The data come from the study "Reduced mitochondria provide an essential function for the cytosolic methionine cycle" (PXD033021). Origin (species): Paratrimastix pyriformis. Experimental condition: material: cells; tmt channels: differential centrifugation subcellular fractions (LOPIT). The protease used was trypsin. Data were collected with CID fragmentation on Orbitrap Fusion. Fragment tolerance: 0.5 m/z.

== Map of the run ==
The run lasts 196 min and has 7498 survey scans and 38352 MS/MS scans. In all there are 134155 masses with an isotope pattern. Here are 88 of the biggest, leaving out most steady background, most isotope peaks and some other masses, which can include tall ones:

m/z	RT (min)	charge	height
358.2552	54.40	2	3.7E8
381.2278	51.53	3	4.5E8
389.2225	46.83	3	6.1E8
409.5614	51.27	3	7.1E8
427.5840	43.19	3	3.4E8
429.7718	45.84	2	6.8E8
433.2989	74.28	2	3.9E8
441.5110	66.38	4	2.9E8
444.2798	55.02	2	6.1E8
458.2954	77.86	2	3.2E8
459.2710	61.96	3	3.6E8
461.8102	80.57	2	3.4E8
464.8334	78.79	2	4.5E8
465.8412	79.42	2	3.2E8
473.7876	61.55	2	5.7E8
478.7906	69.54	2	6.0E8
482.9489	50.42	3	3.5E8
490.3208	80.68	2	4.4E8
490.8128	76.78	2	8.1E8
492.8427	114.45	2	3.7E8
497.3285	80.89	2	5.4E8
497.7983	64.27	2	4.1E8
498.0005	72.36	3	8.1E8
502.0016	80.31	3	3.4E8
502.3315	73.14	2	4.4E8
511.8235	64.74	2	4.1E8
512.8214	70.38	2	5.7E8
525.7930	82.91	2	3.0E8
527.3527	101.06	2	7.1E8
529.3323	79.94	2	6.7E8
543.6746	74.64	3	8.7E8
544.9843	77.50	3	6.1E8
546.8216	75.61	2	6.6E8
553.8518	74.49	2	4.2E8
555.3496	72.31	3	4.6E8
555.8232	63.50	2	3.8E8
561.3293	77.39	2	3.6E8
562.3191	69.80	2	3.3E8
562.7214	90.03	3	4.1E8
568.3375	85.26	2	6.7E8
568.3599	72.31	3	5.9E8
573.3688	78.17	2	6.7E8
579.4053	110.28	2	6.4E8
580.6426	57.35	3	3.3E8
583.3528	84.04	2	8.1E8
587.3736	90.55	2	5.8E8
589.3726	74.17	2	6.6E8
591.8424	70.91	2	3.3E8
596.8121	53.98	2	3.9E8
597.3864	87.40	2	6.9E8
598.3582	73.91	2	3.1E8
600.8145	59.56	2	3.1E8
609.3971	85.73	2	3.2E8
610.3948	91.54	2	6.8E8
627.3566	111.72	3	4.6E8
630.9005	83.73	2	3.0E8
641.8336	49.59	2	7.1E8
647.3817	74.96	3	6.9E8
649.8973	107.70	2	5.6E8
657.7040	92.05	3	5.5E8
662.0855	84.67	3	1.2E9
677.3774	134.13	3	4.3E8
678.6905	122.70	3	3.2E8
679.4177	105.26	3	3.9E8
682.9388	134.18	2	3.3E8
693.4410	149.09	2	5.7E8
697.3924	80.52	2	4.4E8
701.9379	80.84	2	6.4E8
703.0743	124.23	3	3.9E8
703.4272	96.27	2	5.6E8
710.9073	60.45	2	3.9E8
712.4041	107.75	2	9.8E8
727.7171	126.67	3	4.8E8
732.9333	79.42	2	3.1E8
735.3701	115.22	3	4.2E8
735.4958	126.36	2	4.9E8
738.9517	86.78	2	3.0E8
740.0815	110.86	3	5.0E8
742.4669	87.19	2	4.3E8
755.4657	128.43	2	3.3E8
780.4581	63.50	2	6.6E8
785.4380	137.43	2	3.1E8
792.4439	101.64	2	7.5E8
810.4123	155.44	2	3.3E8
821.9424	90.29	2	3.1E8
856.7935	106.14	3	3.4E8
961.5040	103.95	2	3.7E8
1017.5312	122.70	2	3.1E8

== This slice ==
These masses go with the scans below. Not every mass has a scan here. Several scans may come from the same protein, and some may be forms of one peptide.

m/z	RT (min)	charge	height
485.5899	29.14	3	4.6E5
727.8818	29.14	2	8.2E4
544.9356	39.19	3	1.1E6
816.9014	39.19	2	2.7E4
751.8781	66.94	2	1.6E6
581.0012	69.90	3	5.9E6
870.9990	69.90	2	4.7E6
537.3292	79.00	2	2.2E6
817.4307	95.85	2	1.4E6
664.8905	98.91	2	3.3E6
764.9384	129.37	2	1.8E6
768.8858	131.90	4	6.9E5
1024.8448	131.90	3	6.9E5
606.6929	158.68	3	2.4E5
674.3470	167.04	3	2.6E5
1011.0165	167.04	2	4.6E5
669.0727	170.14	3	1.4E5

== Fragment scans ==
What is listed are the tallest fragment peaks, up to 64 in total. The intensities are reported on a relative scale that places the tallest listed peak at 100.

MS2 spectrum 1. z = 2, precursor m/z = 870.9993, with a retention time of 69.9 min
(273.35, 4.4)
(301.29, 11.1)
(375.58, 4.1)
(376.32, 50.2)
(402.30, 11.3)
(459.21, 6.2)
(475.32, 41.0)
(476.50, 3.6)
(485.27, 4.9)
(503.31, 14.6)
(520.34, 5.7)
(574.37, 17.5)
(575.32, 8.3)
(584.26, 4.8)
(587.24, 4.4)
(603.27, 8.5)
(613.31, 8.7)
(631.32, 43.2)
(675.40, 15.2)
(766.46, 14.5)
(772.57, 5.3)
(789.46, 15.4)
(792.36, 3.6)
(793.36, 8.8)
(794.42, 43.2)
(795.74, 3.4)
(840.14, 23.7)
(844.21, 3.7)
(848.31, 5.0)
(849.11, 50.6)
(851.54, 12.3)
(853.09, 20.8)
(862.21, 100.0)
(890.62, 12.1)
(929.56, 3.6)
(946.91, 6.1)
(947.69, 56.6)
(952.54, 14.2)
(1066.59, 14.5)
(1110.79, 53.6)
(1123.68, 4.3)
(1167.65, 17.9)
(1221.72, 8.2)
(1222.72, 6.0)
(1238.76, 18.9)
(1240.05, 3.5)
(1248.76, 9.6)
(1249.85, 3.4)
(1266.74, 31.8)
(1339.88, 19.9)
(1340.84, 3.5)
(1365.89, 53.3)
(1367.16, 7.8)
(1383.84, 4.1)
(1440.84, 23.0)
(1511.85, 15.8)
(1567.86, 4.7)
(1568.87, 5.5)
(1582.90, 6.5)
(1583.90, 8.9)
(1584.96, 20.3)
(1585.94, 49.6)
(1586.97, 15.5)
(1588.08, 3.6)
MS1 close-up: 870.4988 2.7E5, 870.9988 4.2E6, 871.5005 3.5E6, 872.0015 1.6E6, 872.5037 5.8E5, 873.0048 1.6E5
Possible identities:
- [+229.1629]-ATTQYGTNTVVK[+229.1629] | 99%
From: Proteasome activator protein (PAPYR_2573, A0ABQ8UU96)
Fragment ions:
m/z 273.35: a1
m/z 301.29: b1
m/z 376.32: y1
m/z 402.30: b2
m/z 475.32: y2 or a3
m/z 485.27: b3-H2O
m/z 503.31: b3
m/z 574.37: y3
m/z 575.32: y3 iso1
m/z 603.27: a4
m/z 613.31: b4-H2O
m/z 631.32: b4
m/z 675.40: y4
m/z 766.46: a5
m/z 772.57: y5-NH3
m/z 789.46: y5
m/z 794.42: b5
m/z 851.54: b6
m/z 862.21: parent-H2O²⁺
m/z 890.62: y6
m/z 929.56: y7-H2O
m/z 947.69: y7
m/z 952.54: b7
m/z 1066.59: b8
m/z 1110.79: y8
m/z 1167.65: b9
m/z 1221.72: y9-NH3
m/z 1222.72: y9-NH3 iso1
m/z 1238.76: y9
m/z 1248.76: b10-H2O
m/z 1249.85: b10-H2O iso1
m/z 1266.74: b10
m/z 1339.88: y10
m/z 1340.84: y10 iso1
m/z 1365.89: b11
m/z 1440.84: y11

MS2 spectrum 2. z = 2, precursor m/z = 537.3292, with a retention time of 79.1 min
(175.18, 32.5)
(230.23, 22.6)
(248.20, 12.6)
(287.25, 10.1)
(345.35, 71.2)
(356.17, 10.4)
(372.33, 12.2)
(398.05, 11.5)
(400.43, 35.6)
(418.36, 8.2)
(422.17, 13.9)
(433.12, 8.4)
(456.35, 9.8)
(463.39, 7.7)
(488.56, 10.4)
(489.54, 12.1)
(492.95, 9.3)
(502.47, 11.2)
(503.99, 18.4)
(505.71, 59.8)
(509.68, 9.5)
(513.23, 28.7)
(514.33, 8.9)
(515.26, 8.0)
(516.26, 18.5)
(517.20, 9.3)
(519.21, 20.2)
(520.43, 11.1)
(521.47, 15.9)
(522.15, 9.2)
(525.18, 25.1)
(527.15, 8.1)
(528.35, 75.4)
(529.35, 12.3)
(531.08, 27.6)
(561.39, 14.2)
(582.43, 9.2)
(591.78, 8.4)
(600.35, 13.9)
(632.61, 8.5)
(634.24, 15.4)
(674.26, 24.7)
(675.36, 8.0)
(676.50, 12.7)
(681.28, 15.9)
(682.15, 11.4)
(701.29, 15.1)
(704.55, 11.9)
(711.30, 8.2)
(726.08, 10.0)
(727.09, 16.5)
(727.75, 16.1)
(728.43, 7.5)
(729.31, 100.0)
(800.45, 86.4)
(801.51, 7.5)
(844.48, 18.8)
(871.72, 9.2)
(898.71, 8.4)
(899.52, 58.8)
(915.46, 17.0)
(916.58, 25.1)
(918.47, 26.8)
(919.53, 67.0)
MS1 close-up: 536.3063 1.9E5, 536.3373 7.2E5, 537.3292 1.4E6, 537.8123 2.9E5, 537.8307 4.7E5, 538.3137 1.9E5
Possible identities:
- [+229.1629]-GLLSEAVR | 99%
From: 3'-5' exonuclease domain-containing protein (PAPYR_2681, A0ABQ8UNW7)
Fragment ions:
m/z 175.18: y1
m/z 287.25: b1
m/z 345.35: y3
m/z 372.33: a2
m/z 400.43: b2
m/z 513.23: b3
m/z 514.33: b3 iso1
m/z 528.35: parent-H2O²⁺
m/z 561.39: y5
m/z 582.43: b4-H2O
m/z 600.35: b4
m/z 674.26: y6
m/z 675.36: y6 iso1
m/z 729.31: b5
m/z 800.45: b6
m/z 801.51: b6 iso1
m/z 899.52: b7

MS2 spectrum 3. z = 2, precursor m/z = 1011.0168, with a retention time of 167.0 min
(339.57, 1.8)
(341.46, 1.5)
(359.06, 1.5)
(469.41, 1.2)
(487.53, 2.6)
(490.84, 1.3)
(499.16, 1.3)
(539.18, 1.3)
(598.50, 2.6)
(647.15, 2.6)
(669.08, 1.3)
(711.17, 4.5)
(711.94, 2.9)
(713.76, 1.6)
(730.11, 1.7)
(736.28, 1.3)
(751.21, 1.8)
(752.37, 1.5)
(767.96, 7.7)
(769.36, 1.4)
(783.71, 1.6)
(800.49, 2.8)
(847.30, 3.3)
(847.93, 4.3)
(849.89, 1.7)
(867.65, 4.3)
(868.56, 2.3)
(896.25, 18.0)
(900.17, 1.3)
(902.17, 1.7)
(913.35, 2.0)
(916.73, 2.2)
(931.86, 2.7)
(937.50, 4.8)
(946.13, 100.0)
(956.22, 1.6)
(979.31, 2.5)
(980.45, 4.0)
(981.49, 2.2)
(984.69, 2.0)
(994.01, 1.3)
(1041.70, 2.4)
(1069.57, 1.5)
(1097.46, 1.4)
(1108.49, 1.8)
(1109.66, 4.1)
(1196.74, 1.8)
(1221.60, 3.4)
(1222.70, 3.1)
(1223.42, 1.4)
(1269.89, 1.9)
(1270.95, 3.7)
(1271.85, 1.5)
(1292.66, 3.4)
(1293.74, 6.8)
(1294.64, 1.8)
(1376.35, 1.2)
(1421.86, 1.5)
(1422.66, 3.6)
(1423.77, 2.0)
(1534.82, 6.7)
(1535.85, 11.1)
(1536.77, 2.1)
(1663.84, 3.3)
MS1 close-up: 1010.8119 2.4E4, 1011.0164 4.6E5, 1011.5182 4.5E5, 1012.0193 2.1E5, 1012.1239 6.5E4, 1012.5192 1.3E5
Possible identities:
- [+229.1629]-AC[+57.0215]SDGM[+15.9949]LQLAEIQQVL | 99%
From: Uncharacterized protein (PAPYR_7484, A0ABQ8UD26)
Fragment ions:
m/z 800.49: y7
m/z 980.45: b7
m/z 981.49: b7 iso1
m/z 1041.70: y9
m/z 1108.49: b8
m/z 1221.60: b9
m/z 1222.70: b9 iso1
m/z 1292.66: b10
m/z 1534.82: b12

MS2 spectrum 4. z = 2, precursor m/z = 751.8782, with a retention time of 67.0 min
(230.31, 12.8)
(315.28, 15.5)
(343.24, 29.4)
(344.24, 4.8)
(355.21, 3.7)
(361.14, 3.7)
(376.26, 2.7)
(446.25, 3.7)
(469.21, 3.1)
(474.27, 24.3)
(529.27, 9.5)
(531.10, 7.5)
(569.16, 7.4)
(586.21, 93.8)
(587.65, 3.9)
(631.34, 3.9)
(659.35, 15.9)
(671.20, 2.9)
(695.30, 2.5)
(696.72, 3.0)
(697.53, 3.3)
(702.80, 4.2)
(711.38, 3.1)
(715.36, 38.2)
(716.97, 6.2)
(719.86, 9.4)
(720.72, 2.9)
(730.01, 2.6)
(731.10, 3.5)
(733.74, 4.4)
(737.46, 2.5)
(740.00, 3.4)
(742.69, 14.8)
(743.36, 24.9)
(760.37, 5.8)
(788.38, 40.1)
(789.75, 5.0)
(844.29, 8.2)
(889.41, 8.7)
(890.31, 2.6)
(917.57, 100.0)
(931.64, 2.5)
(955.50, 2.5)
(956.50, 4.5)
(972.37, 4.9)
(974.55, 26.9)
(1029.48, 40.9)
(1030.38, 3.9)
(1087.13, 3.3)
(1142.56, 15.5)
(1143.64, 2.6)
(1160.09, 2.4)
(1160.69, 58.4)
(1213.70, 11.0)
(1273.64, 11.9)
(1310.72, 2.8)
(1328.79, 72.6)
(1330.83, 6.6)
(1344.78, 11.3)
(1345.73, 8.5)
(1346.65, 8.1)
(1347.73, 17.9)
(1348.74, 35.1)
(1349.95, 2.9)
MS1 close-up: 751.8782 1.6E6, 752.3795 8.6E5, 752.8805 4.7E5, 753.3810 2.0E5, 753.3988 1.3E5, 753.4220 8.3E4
Possible identities:
- [+229.1629]-LMGQEEGPAADR | 99%
From: 3'-5' exonuclease domain-containing protein (PAPYR_2681, A0ABQ8UNW7)
Fragment ions:
m/z 315.28: a1
m/z 343.24: b1
m/z 361.14: y3
m/z 446.25: a2
m/z 474.27: b2
m/z 529.27: y5
m/z 586.21: y6
m/z 631.34: a4
m/z 659.35: b4
m/z 715.36: y7
m/z 742.69: parent-H2O²⁺
m/z 760.37: a5
m/z 788.38: b5
m/z 844.29: y8
m/z 889.41: a6
m/z 917.57: b6
m/z 955.50: y9-NH3
m/z 956.50: b7-H2O
m/z 972.37: y9
m/z 974.55: b7
m/z 1029.48: y10
m/z 1030.38: y10 iso1
m/z 1142.56: b9
m/z 1143.64: b9 iso1
m/z 1160.69: y11
m/z 1213.70: b10
m/z 1310.72: b11-H2O
m/z 1328.79: b11

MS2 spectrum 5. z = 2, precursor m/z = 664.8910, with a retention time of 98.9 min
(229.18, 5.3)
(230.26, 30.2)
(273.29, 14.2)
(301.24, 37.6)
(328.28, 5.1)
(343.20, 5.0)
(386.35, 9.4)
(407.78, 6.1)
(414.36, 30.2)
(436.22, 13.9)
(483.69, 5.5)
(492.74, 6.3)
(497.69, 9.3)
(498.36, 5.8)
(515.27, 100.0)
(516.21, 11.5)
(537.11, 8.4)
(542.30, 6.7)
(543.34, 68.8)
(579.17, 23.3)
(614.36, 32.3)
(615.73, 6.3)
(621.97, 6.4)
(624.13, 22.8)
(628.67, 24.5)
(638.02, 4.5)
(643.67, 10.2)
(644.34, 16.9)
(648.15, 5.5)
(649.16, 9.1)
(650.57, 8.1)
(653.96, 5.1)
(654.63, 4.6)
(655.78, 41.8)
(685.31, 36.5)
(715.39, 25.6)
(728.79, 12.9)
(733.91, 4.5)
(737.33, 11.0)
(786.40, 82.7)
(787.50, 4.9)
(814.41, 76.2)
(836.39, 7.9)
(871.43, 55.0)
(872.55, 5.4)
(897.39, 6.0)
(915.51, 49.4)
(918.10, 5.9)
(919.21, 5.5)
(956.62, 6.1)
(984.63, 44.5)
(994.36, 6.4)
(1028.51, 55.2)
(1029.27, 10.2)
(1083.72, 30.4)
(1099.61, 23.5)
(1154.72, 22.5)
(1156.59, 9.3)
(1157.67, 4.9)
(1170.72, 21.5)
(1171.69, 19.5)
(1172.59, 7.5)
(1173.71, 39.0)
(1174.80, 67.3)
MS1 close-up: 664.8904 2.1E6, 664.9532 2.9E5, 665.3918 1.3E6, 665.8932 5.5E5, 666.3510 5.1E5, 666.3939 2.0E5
Possible identities:
- [+229.1629]-ALEAAEGLVAR | 99%
From: 3'-5' exonuclease domain-containing protein (PAPYR_2681, A0ABQ8UNW7)
Fragment ions:
m/z 229.18: y2-NH3
m/z 273.29: a1
m/z 301.24: b1
m/z 328.28: y3-NH3
m/z 386.35: a2
m/z 414.36: b2
m/z 498.36: y5-NH3
m/z 515.27: y5
m/z 516.21: y5 iso1
m/z 543.34: b3
m/z 614.36: b4
m/z 644.34: y6
m/z 655.78: parent-H2O²⁺
m/z 685.31: b5
m/z 715.39: y7
m/z 786.40: y8
m/z 787.50: y8 iso1
m/z 814.41: b6
m/z 871.43: b7
m/z 872.55: b7 iso1
m/z 897.39: y9-H2O
m/z 915.51: y9
m/z 956.62: a8
m/z 984.63: b8
m/z 1028.51: y10
m/z 1083.72: b9
m/z 1154.72: b10

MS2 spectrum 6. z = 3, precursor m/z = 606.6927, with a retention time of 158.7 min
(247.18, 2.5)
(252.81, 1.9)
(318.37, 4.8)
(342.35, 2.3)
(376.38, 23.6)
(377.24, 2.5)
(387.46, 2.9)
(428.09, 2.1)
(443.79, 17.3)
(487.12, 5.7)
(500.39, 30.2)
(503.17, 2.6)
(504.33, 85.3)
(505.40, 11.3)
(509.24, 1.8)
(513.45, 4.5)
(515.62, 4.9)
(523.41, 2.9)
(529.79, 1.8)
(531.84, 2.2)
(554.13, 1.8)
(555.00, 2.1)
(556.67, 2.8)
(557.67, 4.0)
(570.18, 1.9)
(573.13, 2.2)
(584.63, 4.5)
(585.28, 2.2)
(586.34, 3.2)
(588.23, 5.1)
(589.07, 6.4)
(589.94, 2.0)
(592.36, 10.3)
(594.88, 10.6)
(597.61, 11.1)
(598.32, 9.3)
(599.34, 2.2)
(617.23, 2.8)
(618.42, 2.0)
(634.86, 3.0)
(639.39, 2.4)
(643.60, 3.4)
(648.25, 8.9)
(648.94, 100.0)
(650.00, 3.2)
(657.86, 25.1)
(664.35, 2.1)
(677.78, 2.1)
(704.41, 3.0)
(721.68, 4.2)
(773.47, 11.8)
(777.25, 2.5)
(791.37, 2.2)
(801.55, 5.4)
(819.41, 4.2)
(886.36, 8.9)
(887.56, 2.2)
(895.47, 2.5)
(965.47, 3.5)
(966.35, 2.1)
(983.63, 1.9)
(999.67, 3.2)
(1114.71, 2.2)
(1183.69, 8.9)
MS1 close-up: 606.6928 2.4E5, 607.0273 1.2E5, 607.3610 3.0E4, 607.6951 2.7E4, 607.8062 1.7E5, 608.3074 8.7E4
Possible identities:
- [+229.1629]-N[+0.9840]DLSILLDSIQK[+229.1629] | 95%
From: Proteasome activator protein (PAPYR_2573, A0ABQ8UU96)
Fragment ions:
m/z 376.38: y1
m/z 377.24: y1 iso1
m/z 443.79: b6²⁺
m/z 500.39: b7²⁺
m/z 504.33: y2
m/z 505.40: y2 iso1
m/z 523.41: y7²⁺
m/z 592.36: b9-H2O²⁺
m/z 648.94: b10-H2O²⁺
m/z 657.86: b10²⁺
m/z 704.41: y4
m/z 773.47: b5
m/z 801.55: y5-H2O
m/z 819.41: y5
m/z 886.36: b6
m/z 999.67: b7
m/z 1114.71: b8
m/z 1183.69: b9-H2O

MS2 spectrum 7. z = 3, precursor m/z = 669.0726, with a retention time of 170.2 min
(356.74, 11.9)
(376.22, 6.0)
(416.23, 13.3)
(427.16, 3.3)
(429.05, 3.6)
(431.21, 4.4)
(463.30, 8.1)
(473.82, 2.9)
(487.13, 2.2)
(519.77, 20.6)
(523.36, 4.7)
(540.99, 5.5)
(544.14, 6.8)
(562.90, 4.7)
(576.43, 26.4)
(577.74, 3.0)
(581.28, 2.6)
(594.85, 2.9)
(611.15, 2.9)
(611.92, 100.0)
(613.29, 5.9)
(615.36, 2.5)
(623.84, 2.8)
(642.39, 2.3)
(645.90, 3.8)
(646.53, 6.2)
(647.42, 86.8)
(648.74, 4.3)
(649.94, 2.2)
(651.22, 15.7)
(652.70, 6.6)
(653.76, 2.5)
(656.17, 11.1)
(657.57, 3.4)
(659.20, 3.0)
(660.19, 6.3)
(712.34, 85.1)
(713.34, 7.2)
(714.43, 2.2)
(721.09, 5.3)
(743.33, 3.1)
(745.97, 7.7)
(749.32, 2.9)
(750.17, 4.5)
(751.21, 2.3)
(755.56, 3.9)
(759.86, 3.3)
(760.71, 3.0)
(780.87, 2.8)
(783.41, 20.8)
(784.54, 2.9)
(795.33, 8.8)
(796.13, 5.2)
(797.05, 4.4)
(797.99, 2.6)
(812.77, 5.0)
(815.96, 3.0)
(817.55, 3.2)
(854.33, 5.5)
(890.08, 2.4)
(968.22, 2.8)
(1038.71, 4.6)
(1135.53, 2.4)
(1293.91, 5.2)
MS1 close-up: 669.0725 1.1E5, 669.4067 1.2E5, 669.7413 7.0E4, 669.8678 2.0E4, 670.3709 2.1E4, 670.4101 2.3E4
Possible identities:
- [+229.1629]-VGLALELLLAAPAGAPSGR | 99%
From: 3'-5' exonuclease domain-containing protein (PAPYR_2681, A0ABQ8UNW7)
Fragment ions:
m/z 356.74: y8²⁺
m/z 416.23: y4
m/z 463.30: b7²⁺
m/z 487.13: y5
m/z 519.77: b8²⁺
m/z 540.99: y12²⁺
m/z 544.14: y6
m/z 576.43: b9²⁺
m/z 611.92: b10²⁺
m/z 615.36: y7
m/z 647.42: b11²⁺
m/z 712.34: y8
m/z 713.34: y8 iso1
m/z 783.41: y9
m/z 784.54: y9 iso1
m/z 795.33: b15²⁺
m/z 854.33: y10
m/z 1038.71: b8
m/z 1293.91: b11

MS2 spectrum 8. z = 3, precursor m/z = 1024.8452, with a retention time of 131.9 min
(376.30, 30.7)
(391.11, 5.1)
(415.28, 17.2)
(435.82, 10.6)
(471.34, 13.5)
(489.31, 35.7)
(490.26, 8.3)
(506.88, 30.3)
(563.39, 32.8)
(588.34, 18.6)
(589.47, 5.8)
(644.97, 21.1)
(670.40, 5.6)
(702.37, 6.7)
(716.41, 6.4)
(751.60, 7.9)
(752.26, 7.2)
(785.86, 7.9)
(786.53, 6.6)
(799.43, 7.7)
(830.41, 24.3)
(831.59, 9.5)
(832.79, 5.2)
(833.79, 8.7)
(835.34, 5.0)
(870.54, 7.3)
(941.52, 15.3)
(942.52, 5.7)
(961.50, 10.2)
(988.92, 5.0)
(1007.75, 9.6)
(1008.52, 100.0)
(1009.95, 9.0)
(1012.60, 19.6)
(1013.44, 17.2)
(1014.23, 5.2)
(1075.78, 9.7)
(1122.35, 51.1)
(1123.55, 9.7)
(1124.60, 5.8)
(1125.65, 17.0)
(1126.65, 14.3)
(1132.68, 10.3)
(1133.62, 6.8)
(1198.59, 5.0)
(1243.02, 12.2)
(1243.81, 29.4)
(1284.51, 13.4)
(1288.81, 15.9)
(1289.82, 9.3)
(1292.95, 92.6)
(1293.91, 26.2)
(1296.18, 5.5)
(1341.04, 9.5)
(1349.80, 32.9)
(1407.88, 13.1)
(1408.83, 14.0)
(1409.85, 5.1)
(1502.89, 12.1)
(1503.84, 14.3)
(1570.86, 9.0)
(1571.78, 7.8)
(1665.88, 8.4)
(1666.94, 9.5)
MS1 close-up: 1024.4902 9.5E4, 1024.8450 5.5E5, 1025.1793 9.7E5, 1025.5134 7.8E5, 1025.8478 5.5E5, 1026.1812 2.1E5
Possible identities:
- [+229.1629]-GGAPGTEAAALYDVYDC[+57.0215]GNMNQVLK[+229.1629] | 99%
From: L-serine ammonia-lyase (PAPYR_5807, A0ABQ8UM42)
Fragment ions:
m/z 376.30: y1
m/z 415.28: b3
m/z 435.82: b8²⁺
m/z 471.34: y2-H2O or b9²⁺
m/z 489.31: y2
m/z 490.26: y2 iso1
m/z 506.88: b10²⁺
m/z 563.39: b11²⁺
m/z 588.34: y3
m/z 589.47: y3 iso1
m/z 644.97: b12²⁺
m/z 670.40: b6
m/z 702.37: b13²⁺
m/z 716.41: y4
m/z 752.26: b14²⁺
m/z 785.86: y11²⁺
m/z 799.43: b7
m/z 830.41: y5
m/z 831.59: y5 iso1
m/z 833.79: b15²⁺
m/z 835.34: y12²⁺
m/z 870.54: b8
m/z 941.52: b9
m/z 942.52: b9 iso1
m/z 961.50: y6
m/z 1012.60: b10
m/z 1075.78: y7
m/z 1122.35: b20²⁺
m/z 1125.65: b11
m/z 1126.65: b11 iso1
m/z 1132.68: y8
m/z 1133.62: y8 iso1
m/z 1243.02: b22²⁺
m/z 1288.81: b12
m/z 1289.82: b12 iso1
m/z 1292.95: b23²⁺ or y9
m/z 1407.88: y10
m/z 1408.83: y10 iso1
m/z 1502.89: b14
m/z 1570.86: y11
m/z 1571.78: y11 iso1
m/z 1665.88: b15
m/z 1666.94: b15 iso1

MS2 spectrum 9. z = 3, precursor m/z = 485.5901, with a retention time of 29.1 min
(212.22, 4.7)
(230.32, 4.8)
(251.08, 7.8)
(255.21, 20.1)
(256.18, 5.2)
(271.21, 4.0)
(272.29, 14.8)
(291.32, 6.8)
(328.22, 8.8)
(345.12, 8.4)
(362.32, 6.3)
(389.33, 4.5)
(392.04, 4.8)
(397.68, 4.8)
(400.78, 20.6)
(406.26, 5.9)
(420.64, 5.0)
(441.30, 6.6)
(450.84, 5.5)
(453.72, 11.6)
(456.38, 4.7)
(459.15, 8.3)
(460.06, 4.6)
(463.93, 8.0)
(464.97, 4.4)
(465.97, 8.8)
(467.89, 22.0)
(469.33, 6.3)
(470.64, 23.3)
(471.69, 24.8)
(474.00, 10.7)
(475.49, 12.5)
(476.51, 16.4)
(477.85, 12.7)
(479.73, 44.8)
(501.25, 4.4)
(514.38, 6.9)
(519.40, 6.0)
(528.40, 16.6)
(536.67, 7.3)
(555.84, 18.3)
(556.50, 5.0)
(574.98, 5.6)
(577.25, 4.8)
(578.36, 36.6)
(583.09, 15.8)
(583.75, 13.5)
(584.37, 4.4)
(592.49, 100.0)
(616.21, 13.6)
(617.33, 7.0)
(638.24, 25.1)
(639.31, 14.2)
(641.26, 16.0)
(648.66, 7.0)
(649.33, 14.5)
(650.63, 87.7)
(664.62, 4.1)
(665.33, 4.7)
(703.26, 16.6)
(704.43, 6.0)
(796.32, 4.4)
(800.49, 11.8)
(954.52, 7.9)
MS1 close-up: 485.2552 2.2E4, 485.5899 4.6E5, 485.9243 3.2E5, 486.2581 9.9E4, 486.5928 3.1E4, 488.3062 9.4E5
Possible identities:
- [+229.1629]-DRPGPSESQPR | 99%
From: 3'-5' exonuclease domain-containing protein (PAPYR_2681, A0ABQ8UNW7)
Fragment ions:
m/z 255.21: y2-NH3
m/z 272.29: y2
m/z 328.22: b4²⁺
m/z 345.12: b1
m/z 400.78: y7²⁺
m/z 477.85: y9²⁺
m/z 479.73: parent-H2O³⁺
m/z 501.25: b2
m/z 528.40: b8²⁺
m/z 555.84: y10²⁺
m/z 592.49: b9²⁺
m/z 616.21: y5
m/z 617.33: y5 iso1
m/z 641.26: b10²⁺
m/z 703.26: y6
m/z 704.43: y6 iso1
m/z 800.49: y7
m/z 954.52: y9

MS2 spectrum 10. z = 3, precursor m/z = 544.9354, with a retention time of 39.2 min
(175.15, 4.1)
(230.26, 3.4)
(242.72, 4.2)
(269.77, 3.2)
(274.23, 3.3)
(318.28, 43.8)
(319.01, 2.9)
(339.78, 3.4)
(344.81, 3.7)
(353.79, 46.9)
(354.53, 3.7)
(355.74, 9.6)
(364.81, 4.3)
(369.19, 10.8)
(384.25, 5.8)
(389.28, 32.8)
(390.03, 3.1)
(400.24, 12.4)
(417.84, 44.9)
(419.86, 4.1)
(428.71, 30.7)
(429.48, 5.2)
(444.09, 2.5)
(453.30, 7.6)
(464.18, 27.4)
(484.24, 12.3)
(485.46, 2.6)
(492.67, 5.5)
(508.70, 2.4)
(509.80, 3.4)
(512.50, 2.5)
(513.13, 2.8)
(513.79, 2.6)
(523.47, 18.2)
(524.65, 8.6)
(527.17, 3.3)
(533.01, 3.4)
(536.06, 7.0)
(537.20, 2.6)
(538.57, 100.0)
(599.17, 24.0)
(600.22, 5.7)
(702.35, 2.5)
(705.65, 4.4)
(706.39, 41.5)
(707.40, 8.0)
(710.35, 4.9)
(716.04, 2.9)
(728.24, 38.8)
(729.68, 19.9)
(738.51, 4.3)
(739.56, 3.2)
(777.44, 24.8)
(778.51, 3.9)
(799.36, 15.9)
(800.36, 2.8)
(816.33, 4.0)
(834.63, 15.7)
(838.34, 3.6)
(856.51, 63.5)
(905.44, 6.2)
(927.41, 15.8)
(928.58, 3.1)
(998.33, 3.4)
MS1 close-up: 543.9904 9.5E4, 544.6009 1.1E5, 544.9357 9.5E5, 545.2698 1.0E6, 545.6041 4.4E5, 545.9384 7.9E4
Possible identities:
- [+229.1629]-PGPGPAAGAEDDGHR | 99%
From: 3'-5' exonuclease domain-containing protein (PAPYR_2681, A0ABQ8UNW7)
Fragment ions:
m/z 175.15: y1
m/z 318.28: b5²⁺
m/z 353.79: b6²⁺
m/z 369.19: y3
m/z 384.25: b2
m/z 389.28: b7²⁺
m/z 400.24: y7²⁺
m/z 417.84: b8²⁺
m/z 428.71: y8²⁺
m/z 464.18: y9²⁺
m/z 484.24: y4
m/z 599.17: y5
m/z 600.22: y5 iso1
m/z 706.39: b6
m/z 707.40: b6 iso1
m/z 710.35: y6-H2O
m/z 728.24: y6
m/z 729.68: b14²⁺
m/z 777.44: b7
m/z 778.51: b7 iso1
m/z 799.36: y7
m/z 800.36: y7 iso1
m/z 838.34: y8-H2O
m/z 856.51: y8
m/z 905.44: b9
m/z 927.41: y9
m/z 928.58: y9 iso1

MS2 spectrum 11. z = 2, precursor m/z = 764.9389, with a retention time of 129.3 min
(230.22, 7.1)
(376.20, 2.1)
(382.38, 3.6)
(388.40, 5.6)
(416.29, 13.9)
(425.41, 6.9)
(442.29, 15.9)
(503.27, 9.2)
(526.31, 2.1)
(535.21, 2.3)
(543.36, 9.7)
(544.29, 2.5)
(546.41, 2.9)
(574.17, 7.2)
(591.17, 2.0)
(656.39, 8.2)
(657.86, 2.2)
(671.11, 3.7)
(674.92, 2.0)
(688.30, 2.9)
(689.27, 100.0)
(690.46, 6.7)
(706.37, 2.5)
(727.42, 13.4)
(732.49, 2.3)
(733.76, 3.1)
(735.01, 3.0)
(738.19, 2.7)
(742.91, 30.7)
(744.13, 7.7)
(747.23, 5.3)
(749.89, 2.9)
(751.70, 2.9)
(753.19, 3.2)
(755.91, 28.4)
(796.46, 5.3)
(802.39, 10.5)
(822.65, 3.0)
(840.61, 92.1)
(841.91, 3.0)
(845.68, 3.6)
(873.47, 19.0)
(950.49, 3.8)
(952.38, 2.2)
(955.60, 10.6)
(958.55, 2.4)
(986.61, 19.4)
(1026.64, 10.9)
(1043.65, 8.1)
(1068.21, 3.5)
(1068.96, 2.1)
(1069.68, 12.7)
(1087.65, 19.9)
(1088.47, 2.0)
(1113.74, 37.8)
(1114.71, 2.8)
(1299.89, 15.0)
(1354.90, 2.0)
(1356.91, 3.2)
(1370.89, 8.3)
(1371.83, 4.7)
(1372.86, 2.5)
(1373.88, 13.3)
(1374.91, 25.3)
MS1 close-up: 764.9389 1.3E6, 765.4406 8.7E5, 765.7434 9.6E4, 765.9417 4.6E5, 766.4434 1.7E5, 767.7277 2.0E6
Possible identities:
- [+229.1629]-WSADLALTPLGR | 99%
From: 3'-5' exonuclease domain-containing protein (PAPYR_2681, A0ABQ8UNW7)
Fragment ions:
m/z 388.40: a1
m/z 416.29: b1
m/z 442.29: y4
m/z 503.27: b2
m/z 526.31: y5-NH3
m/z 543.36: y5
m/z 544.29: y5 iso1
m/z 546.41: a3
m/z 656.39: y6
m/z 689.27: b4
m/z 690.46: b4 iso1
m/z 727.42: y7
m/z 755.91: parent-H2O²⁺
m/z 802.39: b5
m/z 822.65: y8-H2O
m/z 840.61: y8
m/z 873.47: b6
m/z 955.60: y9
m/z 958.55: a7
m/z 986.61: b7
m/z 1026.64: y10
m/z 1069.68: b8-H2O
m/z 1087.65: b8
m/z 1088.47: b8 iso1
m/z 1113.74: y11
m/z 1114.71: y11 iso1
m/z 1354.90: b11

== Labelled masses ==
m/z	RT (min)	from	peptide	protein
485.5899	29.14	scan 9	[+229.1629]-DRPGPSESQPR	3'-5' exonuclease domain-containing protein (A0ABQ8UNW7)
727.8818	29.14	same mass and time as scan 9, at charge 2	[+229.1629]-DRPGPSESQPR	3'-5' exonuclease domain-containing protein (A0ABQ8UNW7)
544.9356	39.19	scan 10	[+229.1629]-PGPGPAAGAEDDGHR	3'-5' exonuclease domain-containing protein (A0ABQ8UNW7)
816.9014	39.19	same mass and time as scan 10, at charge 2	[+229.1629]-PGPGPAAGAEDDGHR	3'-5' exonuclease domain-containing protein (A0ABQ8UNW7)
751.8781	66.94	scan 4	[+229.1629]-LMGQEEGPAADR	3'-5' exonuclease domain-containing protein (A0ABQ8UNW7)
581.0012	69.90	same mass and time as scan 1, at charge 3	[+229.1629]-ATTQYGTNTVVK[+229.1629]	Proteasome activator protein (A0ABQ8UU96)
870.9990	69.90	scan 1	[+229.1629]-ATTQYGTNTVVK[+229.1629]	Proteasome activator protein (A0ABQ8UU96)
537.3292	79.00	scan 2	[+229.1629]-GLLSEAVR	3'-5' exonuclease domain-containing protein (A0ABQ8UNW7)
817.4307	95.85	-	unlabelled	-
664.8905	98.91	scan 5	[+229.1629]-ALEAAEGLVAR	3'-5' exonuclease domain-containing protein (A0ABQ8UNW7)
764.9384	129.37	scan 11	[+229.1629]-WSADLALTPLGR	3'-5' exonuclease domain-containing protein (A0ABQ8UNW7)
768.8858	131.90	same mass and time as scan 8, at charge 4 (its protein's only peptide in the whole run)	[+229.1629]-GGAPGTEAAALYDVYDC[+57.0215]GNMNQVLK[+229.1629]	L-serine ammonia-lyase (A0ABQ8UM42) (rests on one peptide)
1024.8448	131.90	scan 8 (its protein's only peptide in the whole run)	[+229.1629]-GGAPGTEAAALYDVYDC[+57.0215]GNMNQVLK[+229.1629]	L-serine ammonia-lyase (A0ABQ8UM42) (rests on one peptide)
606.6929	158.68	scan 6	[+229.1629]-N[+0.9840]DLSILLDSIQK[+229.1629]	Proteasome activator protein (A0ABQ8UU96)
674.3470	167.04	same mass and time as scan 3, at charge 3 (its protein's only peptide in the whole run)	[+229.1629]-AC[+57.0215]SDGM[+15.9949]LQLAEIQQVL	Uncharacterized protein (A0ABQ8UD26) (rests on one peptide)
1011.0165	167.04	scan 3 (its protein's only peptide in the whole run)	[+229.1629]-AC[+57.0215]SDGM[+15.9949]LQLAEIQQVL	Uncharacterized protein (A0ABQ8UD26) (rests on one peptide)
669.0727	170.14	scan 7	[+229.1629]-VGLALELLLAAPAGAPSGR	3'-5' exonuclease domain-containing protein (A0ABQ8UNW7)

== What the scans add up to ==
- Scans 1 and 6: 2 peptides of Proteasome activator protein (PAPYR_2573, A0ABQ8UU96). These scans cover residues 88-99 and 209-220 of its 240 residues.
- Scans 2, 4, 5, 7, 9, 10 and 11: 7 peptides of 3'-5' exonuclease domain-containing protein (PAPYR_2681, A0ABQ8UNW7). These scans cover residues 105-123, 478-492, 555-577, 1264-1275, 1320-1327 and 2259-2269 of its 2541 residues.